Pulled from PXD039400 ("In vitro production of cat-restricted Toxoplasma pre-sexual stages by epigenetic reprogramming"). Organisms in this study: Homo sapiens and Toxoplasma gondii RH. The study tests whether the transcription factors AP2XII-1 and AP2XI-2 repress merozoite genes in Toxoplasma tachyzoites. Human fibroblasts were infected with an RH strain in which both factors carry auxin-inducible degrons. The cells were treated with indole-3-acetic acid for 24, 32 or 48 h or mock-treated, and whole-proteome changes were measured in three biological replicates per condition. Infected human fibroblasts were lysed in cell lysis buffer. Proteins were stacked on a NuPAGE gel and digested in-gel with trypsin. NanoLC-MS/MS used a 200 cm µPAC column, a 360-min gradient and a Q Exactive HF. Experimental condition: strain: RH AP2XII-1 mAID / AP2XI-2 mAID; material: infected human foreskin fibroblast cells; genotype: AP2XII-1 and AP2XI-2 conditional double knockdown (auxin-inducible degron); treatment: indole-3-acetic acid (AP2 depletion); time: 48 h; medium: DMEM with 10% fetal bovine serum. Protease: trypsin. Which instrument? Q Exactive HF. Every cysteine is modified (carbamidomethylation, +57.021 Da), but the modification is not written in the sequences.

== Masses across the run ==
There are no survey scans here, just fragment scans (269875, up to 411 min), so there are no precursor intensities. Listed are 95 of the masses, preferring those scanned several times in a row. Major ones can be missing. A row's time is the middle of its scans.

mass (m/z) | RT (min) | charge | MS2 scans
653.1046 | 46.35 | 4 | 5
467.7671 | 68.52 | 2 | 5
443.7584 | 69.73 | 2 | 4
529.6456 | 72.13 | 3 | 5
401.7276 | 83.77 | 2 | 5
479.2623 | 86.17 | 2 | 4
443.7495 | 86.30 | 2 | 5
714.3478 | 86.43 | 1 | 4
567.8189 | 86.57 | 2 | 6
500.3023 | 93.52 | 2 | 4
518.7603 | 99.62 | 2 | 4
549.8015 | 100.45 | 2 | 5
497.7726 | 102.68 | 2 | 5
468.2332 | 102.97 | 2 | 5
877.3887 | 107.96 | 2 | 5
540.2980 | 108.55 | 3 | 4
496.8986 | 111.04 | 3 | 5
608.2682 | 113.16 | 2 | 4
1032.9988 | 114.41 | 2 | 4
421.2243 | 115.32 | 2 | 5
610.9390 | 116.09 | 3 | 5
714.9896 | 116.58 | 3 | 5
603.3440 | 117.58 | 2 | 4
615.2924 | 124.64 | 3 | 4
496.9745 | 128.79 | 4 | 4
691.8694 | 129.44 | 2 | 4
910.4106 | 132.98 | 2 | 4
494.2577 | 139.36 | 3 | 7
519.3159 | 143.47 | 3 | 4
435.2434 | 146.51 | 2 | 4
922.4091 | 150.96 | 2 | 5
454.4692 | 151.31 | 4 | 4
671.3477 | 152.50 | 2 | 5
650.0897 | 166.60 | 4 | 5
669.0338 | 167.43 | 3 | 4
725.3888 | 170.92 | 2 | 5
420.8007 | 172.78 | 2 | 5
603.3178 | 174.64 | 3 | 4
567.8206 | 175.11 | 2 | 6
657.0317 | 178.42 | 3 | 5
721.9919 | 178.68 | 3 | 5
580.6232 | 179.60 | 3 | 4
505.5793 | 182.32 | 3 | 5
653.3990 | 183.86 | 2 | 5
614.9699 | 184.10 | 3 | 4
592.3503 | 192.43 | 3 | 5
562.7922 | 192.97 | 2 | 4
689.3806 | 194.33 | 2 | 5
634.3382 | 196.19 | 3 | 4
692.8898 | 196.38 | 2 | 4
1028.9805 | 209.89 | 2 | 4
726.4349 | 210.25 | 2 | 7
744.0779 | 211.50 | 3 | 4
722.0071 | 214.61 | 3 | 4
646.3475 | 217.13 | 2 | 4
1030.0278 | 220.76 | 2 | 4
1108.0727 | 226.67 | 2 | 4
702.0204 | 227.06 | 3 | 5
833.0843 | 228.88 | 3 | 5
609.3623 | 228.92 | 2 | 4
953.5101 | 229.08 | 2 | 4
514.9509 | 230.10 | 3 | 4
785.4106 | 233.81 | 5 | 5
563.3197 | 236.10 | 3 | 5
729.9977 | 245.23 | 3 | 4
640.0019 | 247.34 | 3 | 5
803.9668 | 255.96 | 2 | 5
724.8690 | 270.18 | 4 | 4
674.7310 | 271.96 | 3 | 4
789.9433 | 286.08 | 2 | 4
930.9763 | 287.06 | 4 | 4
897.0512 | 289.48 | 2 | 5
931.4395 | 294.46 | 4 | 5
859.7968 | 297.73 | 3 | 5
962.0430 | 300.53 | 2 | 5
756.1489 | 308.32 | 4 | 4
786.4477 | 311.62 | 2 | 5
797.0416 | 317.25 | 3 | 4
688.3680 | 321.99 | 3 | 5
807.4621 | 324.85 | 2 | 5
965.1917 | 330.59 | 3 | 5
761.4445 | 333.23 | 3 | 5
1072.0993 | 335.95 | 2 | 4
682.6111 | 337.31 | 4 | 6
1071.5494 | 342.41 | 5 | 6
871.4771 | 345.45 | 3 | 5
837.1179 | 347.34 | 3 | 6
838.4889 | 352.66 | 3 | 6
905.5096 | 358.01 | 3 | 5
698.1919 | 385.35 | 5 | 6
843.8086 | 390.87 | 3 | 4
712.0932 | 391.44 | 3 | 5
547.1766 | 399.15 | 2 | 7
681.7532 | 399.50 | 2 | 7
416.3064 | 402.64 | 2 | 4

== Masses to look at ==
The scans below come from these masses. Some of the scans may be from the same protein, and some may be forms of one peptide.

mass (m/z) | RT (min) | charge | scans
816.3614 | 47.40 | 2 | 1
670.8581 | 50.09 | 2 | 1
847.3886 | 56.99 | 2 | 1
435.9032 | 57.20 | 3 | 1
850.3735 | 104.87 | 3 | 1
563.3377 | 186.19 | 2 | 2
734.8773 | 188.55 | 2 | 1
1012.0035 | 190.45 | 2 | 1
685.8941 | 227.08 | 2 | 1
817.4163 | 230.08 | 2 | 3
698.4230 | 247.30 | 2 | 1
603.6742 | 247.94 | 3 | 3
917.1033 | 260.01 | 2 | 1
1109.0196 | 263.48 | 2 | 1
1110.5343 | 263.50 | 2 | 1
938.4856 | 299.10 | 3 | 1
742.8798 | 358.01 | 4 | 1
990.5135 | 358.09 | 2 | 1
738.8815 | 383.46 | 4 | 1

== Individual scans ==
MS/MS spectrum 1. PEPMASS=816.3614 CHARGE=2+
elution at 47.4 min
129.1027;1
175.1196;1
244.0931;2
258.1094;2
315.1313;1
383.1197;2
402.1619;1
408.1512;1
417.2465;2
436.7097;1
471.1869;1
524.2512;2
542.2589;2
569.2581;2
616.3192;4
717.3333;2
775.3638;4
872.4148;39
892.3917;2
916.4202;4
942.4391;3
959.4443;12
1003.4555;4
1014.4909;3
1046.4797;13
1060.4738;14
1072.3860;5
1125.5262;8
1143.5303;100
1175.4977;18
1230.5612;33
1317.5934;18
Peptide matches:
1. GGEASSPSSPGGEDLER (99%)
From: Uncharacterized protein (BN1205_081170, B9QES7, Toxoplasma gondii)
Peaks accounted for: 175.1196: y1+; 417.2465: y3+; 775.3638: y7+; 872.4148: y8+; 436.7097: y8++; 959.4443: y9+; 1046.4797: y10+; 1143.5303: y11+; 1230.5612: y12+; 1317.5934: y13+; 244.0931: b3+; 315.1313: b4+; 402.1619: b5+; 1125.5262: y11-H2O+; 471.1869: b6-H2O+; 258.1094: internal GEA; 569.2581: internal PGGEDL
Likely also present: EVTQDGSTYQGEYR/2 at m/z 816.86, with 524.2512: y4+; 916.4202: y7+; 1003.4555: y8+; 1060.4738: y9+; 1175.4977: y10+

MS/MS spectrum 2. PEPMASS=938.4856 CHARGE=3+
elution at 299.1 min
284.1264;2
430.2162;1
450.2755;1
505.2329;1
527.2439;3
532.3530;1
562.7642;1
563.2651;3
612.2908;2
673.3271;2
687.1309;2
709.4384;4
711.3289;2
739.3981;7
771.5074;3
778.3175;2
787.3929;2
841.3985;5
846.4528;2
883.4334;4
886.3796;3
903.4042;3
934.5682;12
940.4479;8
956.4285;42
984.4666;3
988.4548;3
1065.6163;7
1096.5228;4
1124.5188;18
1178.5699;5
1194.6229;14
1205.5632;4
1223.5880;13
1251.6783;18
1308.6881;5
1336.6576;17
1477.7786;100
Peptide matches:
1. ASRPCTPADPAVLPEGEMYTVLLGLR (90%)
From: Uncharacterized protein (BN1205_081170, B9QES7, Toxoplasma gondii)
Peaks accounted for: 771.5074: y7+; 934.5682: y8+; 1065.6163: y9+; 1251.6783: y11+; 1477.7786: y13+; 739.3981: y13++; 841.3985: b8+; 956.4285: b9+; 527.2439: b10++; 1124.5188: b11+; 562.7642: b11++; 1223.5880: b12+; 612.2908: b12++; 1336.6576: b13+; 940.4479: b18++; 1178.5699: b22++; 1205.5632: b12-H2O+; 1096.5228: a11+; 284.1264: internal PAD

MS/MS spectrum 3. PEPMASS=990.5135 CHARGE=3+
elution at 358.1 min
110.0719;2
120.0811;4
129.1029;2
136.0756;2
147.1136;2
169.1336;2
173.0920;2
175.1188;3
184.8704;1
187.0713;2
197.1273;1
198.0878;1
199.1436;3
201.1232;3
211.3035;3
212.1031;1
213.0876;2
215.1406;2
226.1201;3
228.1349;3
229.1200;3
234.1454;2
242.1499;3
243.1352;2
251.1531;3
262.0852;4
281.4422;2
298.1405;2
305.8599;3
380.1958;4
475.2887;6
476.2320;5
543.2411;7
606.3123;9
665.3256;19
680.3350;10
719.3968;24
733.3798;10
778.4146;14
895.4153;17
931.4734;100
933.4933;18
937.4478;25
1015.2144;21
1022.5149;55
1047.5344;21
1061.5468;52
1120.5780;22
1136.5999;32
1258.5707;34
Peptide matches:
1. GIDIHELPFLIM[Oxidation]TTLPDDPDLFFHR selected as M+1 (90%)
From: DEAD box protein 1 (TGRH88_023110, A0A7J6KGF0, Toxoplasma gondii)
Peaks accounted for: 175.1188: y1+; 606.3123: y4+; 719.3968: y5+; 931.4734: y7+; 1258.5707: y10+; 1047.5344: y17++; 665.3256: b6+; 778.4146: b7+; 1022.5149: b9+; 197.1273: internal TL-H2O; 201.1232: internal ID-CO; 213.0876: internal PD; 215.1406: internal TL; 229.1200: internal ID; 243.1352: internal EL; 110.0719: imm H; 120.0811: imm F

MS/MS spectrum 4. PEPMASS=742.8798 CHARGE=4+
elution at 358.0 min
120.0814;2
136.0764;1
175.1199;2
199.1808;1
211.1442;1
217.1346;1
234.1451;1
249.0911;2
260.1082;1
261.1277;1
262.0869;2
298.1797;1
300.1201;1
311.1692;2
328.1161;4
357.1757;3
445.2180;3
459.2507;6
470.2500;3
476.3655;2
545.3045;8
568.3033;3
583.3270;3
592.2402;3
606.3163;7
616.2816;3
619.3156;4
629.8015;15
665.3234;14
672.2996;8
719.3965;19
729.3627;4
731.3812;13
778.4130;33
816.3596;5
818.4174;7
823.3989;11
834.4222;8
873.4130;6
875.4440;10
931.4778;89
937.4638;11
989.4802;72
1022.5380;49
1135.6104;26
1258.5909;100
Peptide matches:
1. GIDIHELPFLIM[Oxidation]TTLPDDPDLFFHR (90%)
From: DEAD box protein 1 (TGRH88_023110, A0A7J6KGF0, Toxoplasma gondii)
Peaks accounted for: 175.1199: y1+; 459.2507: y3+; 606.3163: y4+; 719.3965: y5+; 834.4222: y6+; 931.4778: y7+; 311.1692: y7+++; 1258.5909: y10+; 629.8015: y10++; 665.3234: b6+; 778.4130: b7+; 1022.5380: b9+; 1135.6104: b10+; 568.3033: b10++; 211.1442: internal LP; 249.0911: internal M[Oxidation]T; 261.1277: internal IM[Oxidation]; 328.1161: internal PDD; 120.0814: imm F

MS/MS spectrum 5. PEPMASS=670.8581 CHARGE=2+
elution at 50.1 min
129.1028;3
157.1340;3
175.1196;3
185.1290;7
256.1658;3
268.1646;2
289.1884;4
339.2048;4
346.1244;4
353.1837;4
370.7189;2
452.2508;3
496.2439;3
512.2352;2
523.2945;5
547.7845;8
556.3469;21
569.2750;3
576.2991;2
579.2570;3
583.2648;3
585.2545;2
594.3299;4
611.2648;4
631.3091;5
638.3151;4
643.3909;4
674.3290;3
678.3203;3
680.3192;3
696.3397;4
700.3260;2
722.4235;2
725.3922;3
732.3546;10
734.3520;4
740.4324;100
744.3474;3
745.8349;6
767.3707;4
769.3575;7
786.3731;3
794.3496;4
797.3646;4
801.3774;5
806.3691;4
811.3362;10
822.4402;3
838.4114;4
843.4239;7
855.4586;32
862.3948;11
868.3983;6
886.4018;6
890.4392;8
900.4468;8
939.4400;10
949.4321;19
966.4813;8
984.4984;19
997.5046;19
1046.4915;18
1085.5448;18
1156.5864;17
Peptide matches:
1. LAATEDPSPAVAAK (99%)
From: Uncharacterized protein (BN1205_081170, B9QES7, Toxoplasma gondii)
Peaks accounted for: 289.1884: y3+; 556.3469: y6+; 740.4324: y8+; 370.7189: y8++; 855.4586: y9+; 984.4984: y10+; 1085.5448: y11+; 1156.5864: y12+; 185.1290: b2+; 256.1658: b3+; 129.1028: y1-H2O+; 722.4235: y8-H2O+; 339.2048: b4-H2O+; 157.1340: a2+; 268.1646: internal PAV; 346.1244: internal TED; 353.1837: internal PSPA; 452.2508: internal PSPAV

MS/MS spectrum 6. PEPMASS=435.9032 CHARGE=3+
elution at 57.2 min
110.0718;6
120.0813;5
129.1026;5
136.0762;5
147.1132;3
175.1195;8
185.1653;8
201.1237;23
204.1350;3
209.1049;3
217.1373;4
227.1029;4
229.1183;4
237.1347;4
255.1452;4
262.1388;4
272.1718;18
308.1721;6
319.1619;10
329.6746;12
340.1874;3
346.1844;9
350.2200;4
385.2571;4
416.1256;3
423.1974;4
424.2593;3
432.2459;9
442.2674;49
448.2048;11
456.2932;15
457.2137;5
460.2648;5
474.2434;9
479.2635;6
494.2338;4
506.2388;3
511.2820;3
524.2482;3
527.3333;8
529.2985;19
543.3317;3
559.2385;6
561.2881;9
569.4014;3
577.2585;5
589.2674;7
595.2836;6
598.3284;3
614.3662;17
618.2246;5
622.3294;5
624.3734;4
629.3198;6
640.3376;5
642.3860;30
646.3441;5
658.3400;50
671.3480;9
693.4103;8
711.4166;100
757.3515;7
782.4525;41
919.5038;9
Peptide matches:
1. TDGIHAPSAALPR (99%)
From: DEAD box protein 1 (TGRH88_023110, A0A7J6KGF0, Toxoplasma gondii)
Peaks accounted for: 175.1195: y1+; 272.1718: y2+; 385.2571: y3+; 456.2932: y4+; 527.3333: y5+; 614.3662: y6+; 711.4166: y7+; 782.4525: y8+; 919.5038: y9+; 460.2648: y9++; 524.2482: b5+; 595.2836: b6+; 255.1452: y2-NH3+; 693.4103: y7-H2O+; 506.2388: b5-H2O+; 308.1721: internal GIH; 423.1974: internal DGIH; 110.0718: imm H

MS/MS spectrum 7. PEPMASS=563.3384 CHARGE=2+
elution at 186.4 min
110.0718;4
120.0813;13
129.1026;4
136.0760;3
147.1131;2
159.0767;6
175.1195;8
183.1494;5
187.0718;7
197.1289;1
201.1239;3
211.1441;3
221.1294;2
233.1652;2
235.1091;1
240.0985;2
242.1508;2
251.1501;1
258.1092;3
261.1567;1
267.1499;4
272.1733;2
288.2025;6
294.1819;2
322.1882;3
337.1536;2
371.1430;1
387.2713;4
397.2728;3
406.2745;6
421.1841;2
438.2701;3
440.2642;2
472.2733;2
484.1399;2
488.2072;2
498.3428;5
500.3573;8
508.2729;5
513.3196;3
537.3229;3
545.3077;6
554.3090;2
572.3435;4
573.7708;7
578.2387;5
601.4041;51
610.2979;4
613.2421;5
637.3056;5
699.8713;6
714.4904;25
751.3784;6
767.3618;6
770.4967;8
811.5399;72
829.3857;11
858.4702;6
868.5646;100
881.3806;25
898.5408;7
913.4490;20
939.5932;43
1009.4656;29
Peptide matches:
1. DAAGPLTLVLR (99%)
From: Uncharacterized protein (BN1205_081170, B9QES7, Toxoplasma gondii)
Peaks accounted for: 175.1195: y1+; 288.2025: y2+; 387.2713: y3+; 500.3573: y4+; 601.4041: y5+; 714.4904: y6+; 811.5399: y7+; 406.2745: y7++; 868.5646: y8+; 939.5932: y9+; 187.0718: b2+; 258.1092: b3+; 397.2728: y7-H2O++; 240.0985: b3-H2O+; 159.0767: a2+; 183.1494: internal PL-CO; 211.1441: internal PL

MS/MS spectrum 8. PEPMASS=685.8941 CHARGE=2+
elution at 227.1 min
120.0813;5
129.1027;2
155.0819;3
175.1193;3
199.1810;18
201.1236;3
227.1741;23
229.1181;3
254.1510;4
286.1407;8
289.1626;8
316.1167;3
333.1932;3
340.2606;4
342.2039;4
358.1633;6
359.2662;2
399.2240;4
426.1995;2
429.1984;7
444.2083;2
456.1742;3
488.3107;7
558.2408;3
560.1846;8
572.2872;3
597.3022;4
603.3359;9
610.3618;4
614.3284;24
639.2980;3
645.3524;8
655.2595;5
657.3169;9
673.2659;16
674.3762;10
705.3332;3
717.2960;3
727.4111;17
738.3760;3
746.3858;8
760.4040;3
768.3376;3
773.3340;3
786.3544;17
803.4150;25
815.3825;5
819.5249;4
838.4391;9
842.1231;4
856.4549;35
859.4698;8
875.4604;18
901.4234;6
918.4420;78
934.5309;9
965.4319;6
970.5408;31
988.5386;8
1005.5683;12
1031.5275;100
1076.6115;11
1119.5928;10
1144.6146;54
Peptide matches:
1. LLILDEADELVK (99%)
From: DEAD box protein 1 (TGRH88_023110, A0A7J6KGF0, Toxoplasma gondii)
Peaks accounted for: 359.2662: y3+; 488.3107: y4+; 603.3359: y5+; 674.3762: y6+; 803.4150: y7+; 918.4420: y8+; 1031.5275: y9+; 1144.6146: y10+; 227.1741: b2+; 340.2606: b3+; 129.1027: y1-H2O+; 901.4234: y8-NH3+; 199.1810: a2+; 201.1236: internal LD-CO; 229.1181: internal LD; 316.1167: internal DEA; 342.2039: internal ILD; 358.1633: internal LDE; 429.1984: internal LDEA
Likely also present: GLDLLELPIDNR/2 at m/z 684.38, with 175.1193: y1+; 286.1407: b3+; 289.1626: y2+; 399.2240: b4+; 614.3284: y5+; 727.4111: y6+; 856.4549: y7+

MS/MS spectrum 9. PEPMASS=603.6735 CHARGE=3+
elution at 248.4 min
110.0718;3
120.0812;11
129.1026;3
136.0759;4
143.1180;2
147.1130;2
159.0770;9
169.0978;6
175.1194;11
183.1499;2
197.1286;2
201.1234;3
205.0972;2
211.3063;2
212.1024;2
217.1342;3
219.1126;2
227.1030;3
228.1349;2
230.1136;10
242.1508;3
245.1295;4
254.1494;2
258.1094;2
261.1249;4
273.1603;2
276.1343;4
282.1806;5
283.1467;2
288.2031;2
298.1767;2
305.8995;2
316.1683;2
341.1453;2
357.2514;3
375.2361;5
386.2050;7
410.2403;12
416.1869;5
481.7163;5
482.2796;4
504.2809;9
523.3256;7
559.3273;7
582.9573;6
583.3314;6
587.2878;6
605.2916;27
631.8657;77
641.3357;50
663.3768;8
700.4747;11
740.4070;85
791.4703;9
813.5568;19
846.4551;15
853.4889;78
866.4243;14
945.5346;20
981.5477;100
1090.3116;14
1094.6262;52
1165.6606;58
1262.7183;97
Peptide matches:
1. TGAFGLPALQIVHESLR (99%)
From: DEAD box protein 1 (TGRH88_023110, A0A7J6KGF0, Toxoplasma gondii)
Peaks accounted for: 175.1194: y1+; 288.2031: y2+; 375.2361: y3+; 504.2809: y4+; 641.3357: y5+; 740.4070: y6+; 853.4889: y7+; 981.5477: y8+; 1094.6262: y9+; 1165.6606: y10+; 583.3314: y10++; 1262.7183: y11+; 631.8657: y11++; 159.0770: b2+; 230.1136: b3+; 482.2796: y8-H2O++; 212.1024: b3-H2O+; 416.1869: b5-H2O+; 169.0978: internal PA; 201.1234: internal SL; 205.0972: internal FG; 219.1126: internal AF; 242.1508: internal LQ; 276.1343: internal GAF; 282.1806: internal LPA; 410.2403: internal PALQ; 523.3256: internal PALQI; 110.0718: imm H; 120.0812: imm F

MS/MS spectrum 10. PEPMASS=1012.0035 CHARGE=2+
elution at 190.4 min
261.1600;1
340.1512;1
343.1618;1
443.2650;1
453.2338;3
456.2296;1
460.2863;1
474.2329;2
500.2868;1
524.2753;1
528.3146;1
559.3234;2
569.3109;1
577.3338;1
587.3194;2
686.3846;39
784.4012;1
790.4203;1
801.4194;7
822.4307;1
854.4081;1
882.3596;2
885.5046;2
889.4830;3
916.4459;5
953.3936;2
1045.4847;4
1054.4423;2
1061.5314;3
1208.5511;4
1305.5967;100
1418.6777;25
Peptide matches:
1. FLGSSILPYEDDPELATR (99%)
From: Uncharacterized protein (BN1205_081170, B9QES7, Toxoplasma gondii)
Peaks accounted for: 460.2863: y4+; 686.3846: y6+; 801.4194: y7+; 916.4459: y8+; 1045.4847: y9+; 1208.5511: y10+; 1305.5967: y11+; 1418.6777: y12+; 261.1600: b2+; 443.2650: y4-NH3+; 474.2329: b5-H2O+; 587.3194: b6-H2O+

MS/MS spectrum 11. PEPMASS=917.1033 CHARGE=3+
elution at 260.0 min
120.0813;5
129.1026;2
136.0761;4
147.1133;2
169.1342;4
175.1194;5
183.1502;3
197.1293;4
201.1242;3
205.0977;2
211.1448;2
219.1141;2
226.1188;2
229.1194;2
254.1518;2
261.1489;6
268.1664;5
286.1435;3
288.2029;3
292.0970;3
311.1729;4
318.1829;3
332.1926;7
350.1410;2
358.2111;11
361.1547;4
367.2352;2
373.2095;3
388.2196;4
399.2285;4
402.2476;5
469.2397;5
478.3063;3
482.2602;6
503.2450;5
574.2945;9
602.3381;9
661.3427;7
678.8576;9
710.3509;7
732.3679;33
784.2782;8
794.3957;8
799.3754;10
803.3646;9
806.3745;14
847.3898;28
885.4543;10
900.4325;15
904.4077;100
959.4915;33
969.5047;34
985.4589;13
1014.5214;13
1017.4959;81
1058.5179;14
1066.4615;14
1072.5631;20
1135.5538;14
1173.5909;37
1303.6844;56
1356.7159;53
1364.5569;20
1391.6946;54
Peptide matches:
1. MDAGNFSCPGIVDPLGVLGDSAGDNIR selected as M+2 (90%)
From: DEAD box protein 1 (TGRH88_023110, A0A7J6KGF0, Toxoplasma gondii)
Peaks accounted for: 175.1194: y1+; 288.2029: y2+; 402.2476: y3+; 574.2945: y5+; 732.3679: y7+; 847.3898: y8+; 904.4077: y9+; 1017.4959: y10+; 1173.5909: y12+; 1364.5569: b13+; 268.1664: internal PGI; 367.2352: internal PGIV; 482.2602: internal PGIVD; 120.0813: imm F

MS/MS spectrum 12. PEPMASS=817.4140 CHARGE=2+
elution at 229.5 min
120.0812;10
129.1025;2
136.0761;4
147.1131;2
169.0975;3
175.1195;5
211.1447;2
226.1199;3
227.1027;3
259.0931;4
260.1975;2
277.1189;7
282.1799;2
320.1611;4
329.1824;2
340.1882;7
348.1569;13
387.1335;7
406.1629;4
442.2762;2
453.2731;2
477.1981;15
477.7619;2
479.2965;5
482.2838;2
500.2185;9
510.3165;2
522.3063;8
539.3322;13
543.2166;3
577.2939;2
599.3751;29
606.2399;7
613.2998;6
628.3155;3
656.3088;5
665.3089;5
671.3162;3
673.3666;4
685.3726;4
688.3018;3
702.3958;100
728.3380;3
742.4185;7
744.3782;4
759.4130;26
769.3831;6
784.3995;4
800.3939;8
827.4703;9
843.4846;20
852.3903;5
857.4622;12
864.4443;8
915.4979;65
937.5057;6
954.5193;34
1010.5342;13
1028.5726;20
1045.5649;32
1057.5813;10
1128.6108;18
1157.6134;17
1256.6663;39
Peptide matches:
1. [Acetyl]-SAFEELGVCPEIIK (99%)
From: DEAD box protein 1 (TGRH88_023110, A0A7J6KGF0, Toxoplasma gondii)
Peaks accounted for: 147.1131: y1+; 260.1975: y2+; 599.3751: y5+; 759.4130: y6+; 915.4979: y8+; 1028.5726: y9+; 1157.6134: y10+; 348.1569: b3+; 477.1981: b4+; 606.2399: b5+; 129.1025: y1-H2O+; 744.3782: y13-NH3++; 320.1611: a3+; 340.1882: internal PEI; 387.1335: internal CPE; 406.1629: internal FEE; 453.2731: internal PEII; 500.2185: internal CPEI; 120.0812: imm F

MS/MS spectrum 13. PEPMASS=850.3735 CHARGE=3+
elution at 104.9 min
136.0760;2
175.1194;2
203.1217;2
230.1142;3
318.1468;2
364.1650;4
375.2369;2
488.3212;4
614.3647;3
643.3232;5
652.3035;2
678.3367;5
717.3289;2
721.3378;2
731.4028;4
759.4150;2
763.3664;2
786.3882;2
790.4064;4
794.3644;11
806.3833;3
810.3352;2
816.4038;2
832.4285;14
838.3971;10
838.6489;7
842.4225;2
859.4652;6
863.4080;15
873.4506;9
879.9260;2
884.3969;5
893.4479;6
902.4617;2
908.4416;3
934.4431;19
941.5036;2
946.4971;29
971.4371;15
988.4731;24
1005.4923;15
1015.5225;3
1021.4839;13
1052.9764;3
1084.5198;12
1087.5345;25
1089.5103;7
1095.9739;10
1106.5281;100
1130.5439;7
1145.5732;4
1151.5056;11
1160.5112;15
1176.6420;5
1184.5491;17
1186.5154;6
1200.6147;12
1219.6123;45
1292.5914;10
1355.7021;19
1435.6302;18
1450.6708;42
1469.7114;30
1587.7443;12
Peptide matches:
1. TQESCGEGLHGTGETAAGYSFFSR (99%)
From: Uncharacterized protein (BN1205_081170, B9QES7, Toxoplasma gondii)
Peaks accounted for: 175.1194: y1+; 643.3232: y5+; 806.3833: y6+; 863.4080: y7+; 934.4431: y8+; 1005.4923: y9+; 1106.5281: y10+; 1292.5914: y12+; 1450.6708: y14+; 1587.7443: y15+; 794.3644: y15++; 1095.9739: y21++; 1160.5112: y22++; 230.1142: b2+; 1089.5103: y10-NH3+; 717.3289: y14-NH3++; 1151.5056: y22-H2O++; 136.0760: imm Y

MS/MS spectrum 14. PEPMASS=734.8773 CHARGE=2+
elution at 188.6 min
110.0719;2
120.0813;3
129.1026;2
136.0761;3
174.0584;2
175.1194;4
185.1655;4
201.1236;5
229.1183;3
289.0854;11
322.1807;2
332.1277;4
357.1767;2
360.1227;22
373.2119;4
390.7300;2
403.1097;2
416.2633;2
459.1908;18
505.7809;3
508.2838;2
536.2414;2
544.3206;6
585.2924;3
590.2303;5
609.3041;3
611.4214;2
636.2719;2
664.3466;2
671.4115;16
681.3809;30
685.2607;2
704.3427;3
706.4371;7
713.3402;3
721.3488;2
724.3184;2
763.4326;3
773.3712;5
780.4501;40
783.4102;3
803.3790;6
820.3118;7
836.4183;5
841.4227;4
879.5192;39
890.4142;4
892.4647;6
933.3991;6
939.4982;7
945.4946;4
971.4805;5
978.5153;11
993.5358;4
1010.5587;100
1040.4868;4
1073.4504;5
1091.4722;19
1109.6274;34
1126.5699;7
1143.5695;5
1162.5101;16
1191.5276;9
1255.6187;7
Peptide matches:
1. [Acetyl]-MDAVMVVHQLQR (99%)
From: Uncharacterized protein (BN1205_081170, B9QES7, Toxoplasma gondii)
Peaks accounted for: 175.1194: y1+; 416.2633: y3+; 544.3206: y4+; 681.3809: y5+; 780.4501: y6+; 390.7300: y6++; 879.5192: y7+; 1010.5587: y8+; 505.7809: y8++; 1109.6274: y9+; 174.0584: b1+; 289.0854: b2+; 360.1227: b3+; 459.1908: b4+; 590.2303: b5+; 993.5358: y8-NH3+; 332.1277: a3+; 110.0719: imm H

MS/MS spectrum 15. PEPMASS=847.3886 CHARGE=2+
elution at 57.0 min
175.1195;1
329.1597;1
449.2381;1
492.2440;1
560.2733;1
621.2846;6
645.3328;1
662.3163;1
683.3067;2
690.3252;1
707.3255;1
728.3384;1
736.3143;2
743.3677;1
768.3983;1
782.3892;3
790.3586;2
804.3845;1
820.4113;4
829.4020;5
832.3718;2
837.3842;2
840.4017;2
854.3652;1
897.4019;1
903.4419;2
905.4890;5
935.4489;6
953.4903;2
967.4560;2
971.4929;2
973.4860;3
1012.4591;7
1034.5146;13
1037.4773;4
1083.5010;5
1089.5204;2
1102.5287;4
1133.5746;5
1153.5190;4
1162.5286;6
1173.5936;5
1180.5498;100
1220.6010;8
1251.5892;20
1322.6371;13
Peptide matches:
1. GGQEAAPAYLDEETSR (99%)
From: Uncharacterized protein (BN1205_081170, B9QES7, Toxoplasma gondii)
Peaks accounted for: 175.1195: y1+; 492.2440: y4+; 621.2846: y5+; 736.3143: y6+; 1012.4591: y8+; 1083.5010: y9+; 1180.5498: y10+; 1251.5892: y11+; 1322.6371: y12+; 790.3586: y14++; 832.3718: y7-NH3+; 1162.5286: y10-H2O+; 560.2733: internal PAYLD

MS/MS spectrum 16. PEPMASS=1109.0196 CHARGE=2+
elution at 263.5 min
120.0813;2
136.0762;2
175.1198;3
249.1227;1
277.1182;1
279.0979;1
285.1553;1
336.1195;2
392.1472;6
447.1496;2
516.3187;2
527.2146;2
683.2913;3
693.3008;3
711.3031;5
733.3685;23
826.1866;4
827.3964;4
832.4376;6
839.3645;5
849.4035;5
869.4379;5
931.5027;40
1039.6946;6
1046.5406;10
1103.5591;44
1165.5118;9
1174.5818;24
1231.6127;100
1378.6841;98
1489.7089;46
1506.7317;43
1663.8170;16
Peptide matches:
1. FEDYGVQFGAGDVVGCLLDR (99%)
From: DEAD box protein 1 (TGRH88_023110, A0A7J6KGF0, Toxoplasma gondii)
Peaks accounted for: 175.1198: y1+; 516.3187: y4+; 733.3685: y6+; 832.4376: y7+; 931.5027: y8+; 1046.5406: y9+; 1103.5591: y10+; 1174.5818: y11+; 1231.6127: y12+; 1378.6841: y13+; 1506.7317: y14+; 277.1182: b2+; 392.1472: b3+; 711.3031: b6+; 839.3645: b7+; 1489.7089: y14-NH3+; 693.3008: b6-H2O+; 249.1227: a2+; 279.0979: internal DY; 285.1553: internal GVQ; 336.1195: internal DYG; 120.0813: imm F; 136.0762: imm Y

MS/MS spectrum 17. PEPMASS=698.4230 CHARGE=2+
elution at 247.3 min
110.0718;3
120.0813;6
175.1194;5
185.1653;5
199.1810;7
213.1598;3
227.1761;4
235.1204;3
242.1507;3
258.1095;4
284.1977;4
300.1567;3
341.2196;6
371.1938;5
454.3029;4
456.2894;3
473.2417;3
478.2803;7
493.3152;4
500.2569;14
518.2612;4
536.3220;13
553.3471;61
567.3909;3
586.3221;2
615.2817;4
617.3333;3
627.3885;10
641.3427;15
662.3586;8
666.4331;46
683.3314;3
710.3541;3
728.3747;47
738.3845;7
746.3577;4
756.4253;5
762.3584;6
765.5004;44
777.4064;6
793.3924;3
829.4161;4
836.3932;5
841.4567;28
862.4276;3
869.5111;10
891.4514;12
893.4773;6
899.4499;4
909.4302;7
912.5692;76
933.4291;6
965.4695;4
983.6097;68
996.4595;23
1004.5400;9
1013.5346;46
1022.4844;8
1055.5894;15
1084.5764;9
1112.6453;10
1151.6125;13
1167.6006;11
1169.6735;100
Peptide matches:
1. LLGEAFVLPPALR (99%)
From: DEAD box protein 1 (TGRH88_023110, A0A7J6KGF0, Toxoplasma gondii)
Peaks accounted for: 175.1194: y1+; 456.2894: y4+; 553.3471: y5+; 666.4331: y6+; 765.5004: y7+; 912.5692: y8+; 983.6097: y9+; 1112.6453: y10+; 1169.6735: y11+; 227.1761: b2+; 284.1977: b3+; 536.3220: y5-NH3+; 199.1810: a2+; 185.1653: internal VL-CO; 213.1598: internal VL; 258.1095: internal GEA; 300.1567: internal LGE; 371.1938: internal LGEA; 120.0813: imm F

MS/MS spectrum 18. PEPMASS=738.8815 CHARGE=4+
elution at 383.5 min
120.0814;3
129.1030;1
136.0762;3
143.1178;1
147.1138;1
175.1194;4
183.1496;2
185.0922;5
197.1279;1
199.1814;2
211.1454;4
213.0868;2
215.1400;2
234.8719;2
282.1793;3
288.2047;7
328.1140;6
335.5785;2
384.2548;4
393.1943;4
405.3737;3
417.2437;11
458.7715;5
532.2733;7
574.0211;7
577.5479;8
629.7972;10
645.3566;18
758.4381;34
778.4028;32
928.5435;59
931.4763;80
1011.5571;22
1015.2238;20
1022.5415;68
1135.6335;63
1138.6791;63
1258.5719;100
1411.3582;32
Compared with scan 4, this peptide measures about 15.99 Da lighter. Shared peaks include scan 4's b7+, b9+, b10+, y1+, y7+, y10+ and y10++.
Peptide matches:
1. GIDIHELPFLIMTTLPDDPDLFFHR (90%)
From: DEAD box protein 1 (TGRH88_023110, A0A7J6KGF0, Toxoplasma gondii)
Peaks accounted for: 175.1194: y1+; 931.4763: y7+; 1258.5719: y10+; 629.7972: y10++; 778.4028: b7+; 1022.5415: b9+; 1135.6335: b10+; 143.1178: a2+; 183.1496: internal LP-CO; 185.0922: internal PD-CO; 197.1279: internal TL-H2O; 211.1454: internal LP; 213.0868: internal PD; 215.1400: internal TL; 328.1140: internal PDD; 120.0814: imm F

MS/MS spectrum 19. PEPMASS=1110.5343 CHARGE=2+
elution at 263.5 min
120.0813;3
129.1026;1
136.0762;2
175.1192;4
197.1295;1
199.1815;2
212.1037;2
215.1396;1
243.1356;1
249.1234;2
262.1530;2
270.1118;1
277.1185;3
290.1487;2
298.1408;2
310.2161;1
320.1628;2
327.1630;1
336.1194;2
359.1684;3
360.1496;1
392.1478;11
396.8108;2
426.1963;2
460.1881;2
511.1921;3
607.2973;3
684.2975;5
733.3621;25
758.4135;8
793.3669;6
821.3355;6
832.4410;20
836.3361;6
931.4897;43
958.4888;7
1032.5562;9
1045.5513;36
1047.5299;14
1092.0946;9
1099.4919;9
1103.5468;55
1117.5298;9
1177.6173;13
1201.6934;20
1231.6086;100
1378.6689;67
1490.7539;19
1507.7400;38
Peptide matches:
1. FEDYGVQFGAGDVVGCLLDR selected as M+3 (75%)
2. FEDYGVQ[Deamidated]FGAGDVVGCLLDR selected as M+2 (15%)
A deamidated peptide is hard to tell from a heavier isotope of the unmodified one.
From: DEAD box protein 1 (TGRH88_023110, A0A7J6KGF0, Toxoplasma gondii)
Peaks accounted for (best match): 175.1192: y1+; 290.1487: y2+; 733.3621: y6+; 832.4410: y7+; 931.4897: y8+; 1103.5468: y10+; 1231.6086: y12+; 1378.6689: y13+; 277.1185: b2+; 392.1478: b3+; 607.2973: y12-H2O++; 821.3355: b7-H2O+; 249.1234: a2+; 320.1628: internal YGV; 336.1194: internal DYG; 120.0813: imm F; 136.0762: imm Y

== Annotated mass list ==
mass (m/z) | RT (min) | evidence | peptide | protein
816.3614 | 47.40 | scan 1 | GGEASSPSSPGGEDLER | Uncharacterized protein (B9QES7)
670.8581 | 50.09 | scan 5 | LAATEDPSPAVAAK | Uncharacterized protein (B9QES7)
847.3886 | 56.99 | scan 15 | GGQEAAPAYLDEETSR | Uncharacterized protein (B9QES7)
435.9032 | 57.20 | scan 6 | TDGIHAPSAALPR | DEAD box protein 1 (A0A7J6KGF0)
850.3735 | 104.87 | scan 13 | TQESCGEGLHGTGETAAGYSFFSR | Uncharacterized protein (B9QES7)
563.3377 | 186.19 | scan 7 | DAAGPLTLVLR | Uncharacterized protein (B9QES7)
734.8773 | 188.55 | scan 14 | [Acetyl]-MDAVMVVHQLQR | Uncharacterized protein (B9QES7)
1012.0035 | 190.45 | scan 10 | FLGSSILPYEDDPELATR | Uncharacterized protein (B9QES7)
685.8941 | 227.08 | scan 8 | LLILDEADELVK | DEAD box protein 1 (A0A7J6KGF0)
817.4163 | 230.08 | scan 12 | [Acetyl]-SAFEELGVCPEIIK | DEAD box protein 1 (A0A7J6KGF0)
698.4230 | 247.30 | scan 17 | LLGEAFVLPPALR | DEAD box protein 1 (A0A7J6KGF0)
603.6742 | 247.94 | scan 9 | TGAFGLPALQIVHESLR | DEAD box protein 1 (A0A7J6KGF0)
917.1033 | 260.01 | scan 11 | MDAGNFSCPGIVDPLGVLGDSAGDNIR selected as M+2 | DEAD box protein 1 (A0A7J6KGF0)
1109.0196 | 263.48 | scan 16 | FEDYGVQFGAGDVVGCLLDR | DEAD box protein 1 (A0A7J6KGF0)
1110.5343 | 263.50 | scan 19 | FEDYGVQFGAGDVVGCLLDR selected as M+3 (uncertain) | DEAD box protein 1 (A0A7J6KGF0)
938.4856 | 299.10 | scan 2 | ASRPCTPADPAVLPEGEMYTVLLGLR | Uncharacterized protein (B9QES7)
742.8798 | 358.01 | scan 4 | GIDIHELPFLIM[Oxidation]TTLPDDPDLFFHR | DEAD box protein 1 (A0A7J6KGF0)
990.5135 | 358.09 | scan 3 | GIDIHELPFLIM[Oxidation]TTLPDDPDLFFHR selected as M+1 | DEAD box protein 1 (A0A7J6KGF0)
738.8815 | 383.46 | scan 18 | GIDIHELPFLIMTTLPDDPDLFFHR | DEAD box protein 1 (A0A7J6KGF0)

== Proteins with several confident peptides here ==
- Scans 1, 2, 5, 7, 10, 13, 14 and 15: 8 peptides of Uncharacterized protein (BN1205_081170, B9QES7, Toxoplasma gondii). These scans cover residues 1-26, 153-195, 300-310, 336-351, 367-390 and 400-417 of its 452 residues.
- Scans 3, 4, 6, 8, 9, 11, 12, 16, 17, 18 and 19: 8 peptides of DEAD box protein 1 (TGRH88_023110, A0A7J6KGF0, Toxoplasma gondii). These scans cover residues 2-15, 53-69, 175-194, 210-222, 356-367, 456-468, 574-598 and 669-695 of its 768 residues.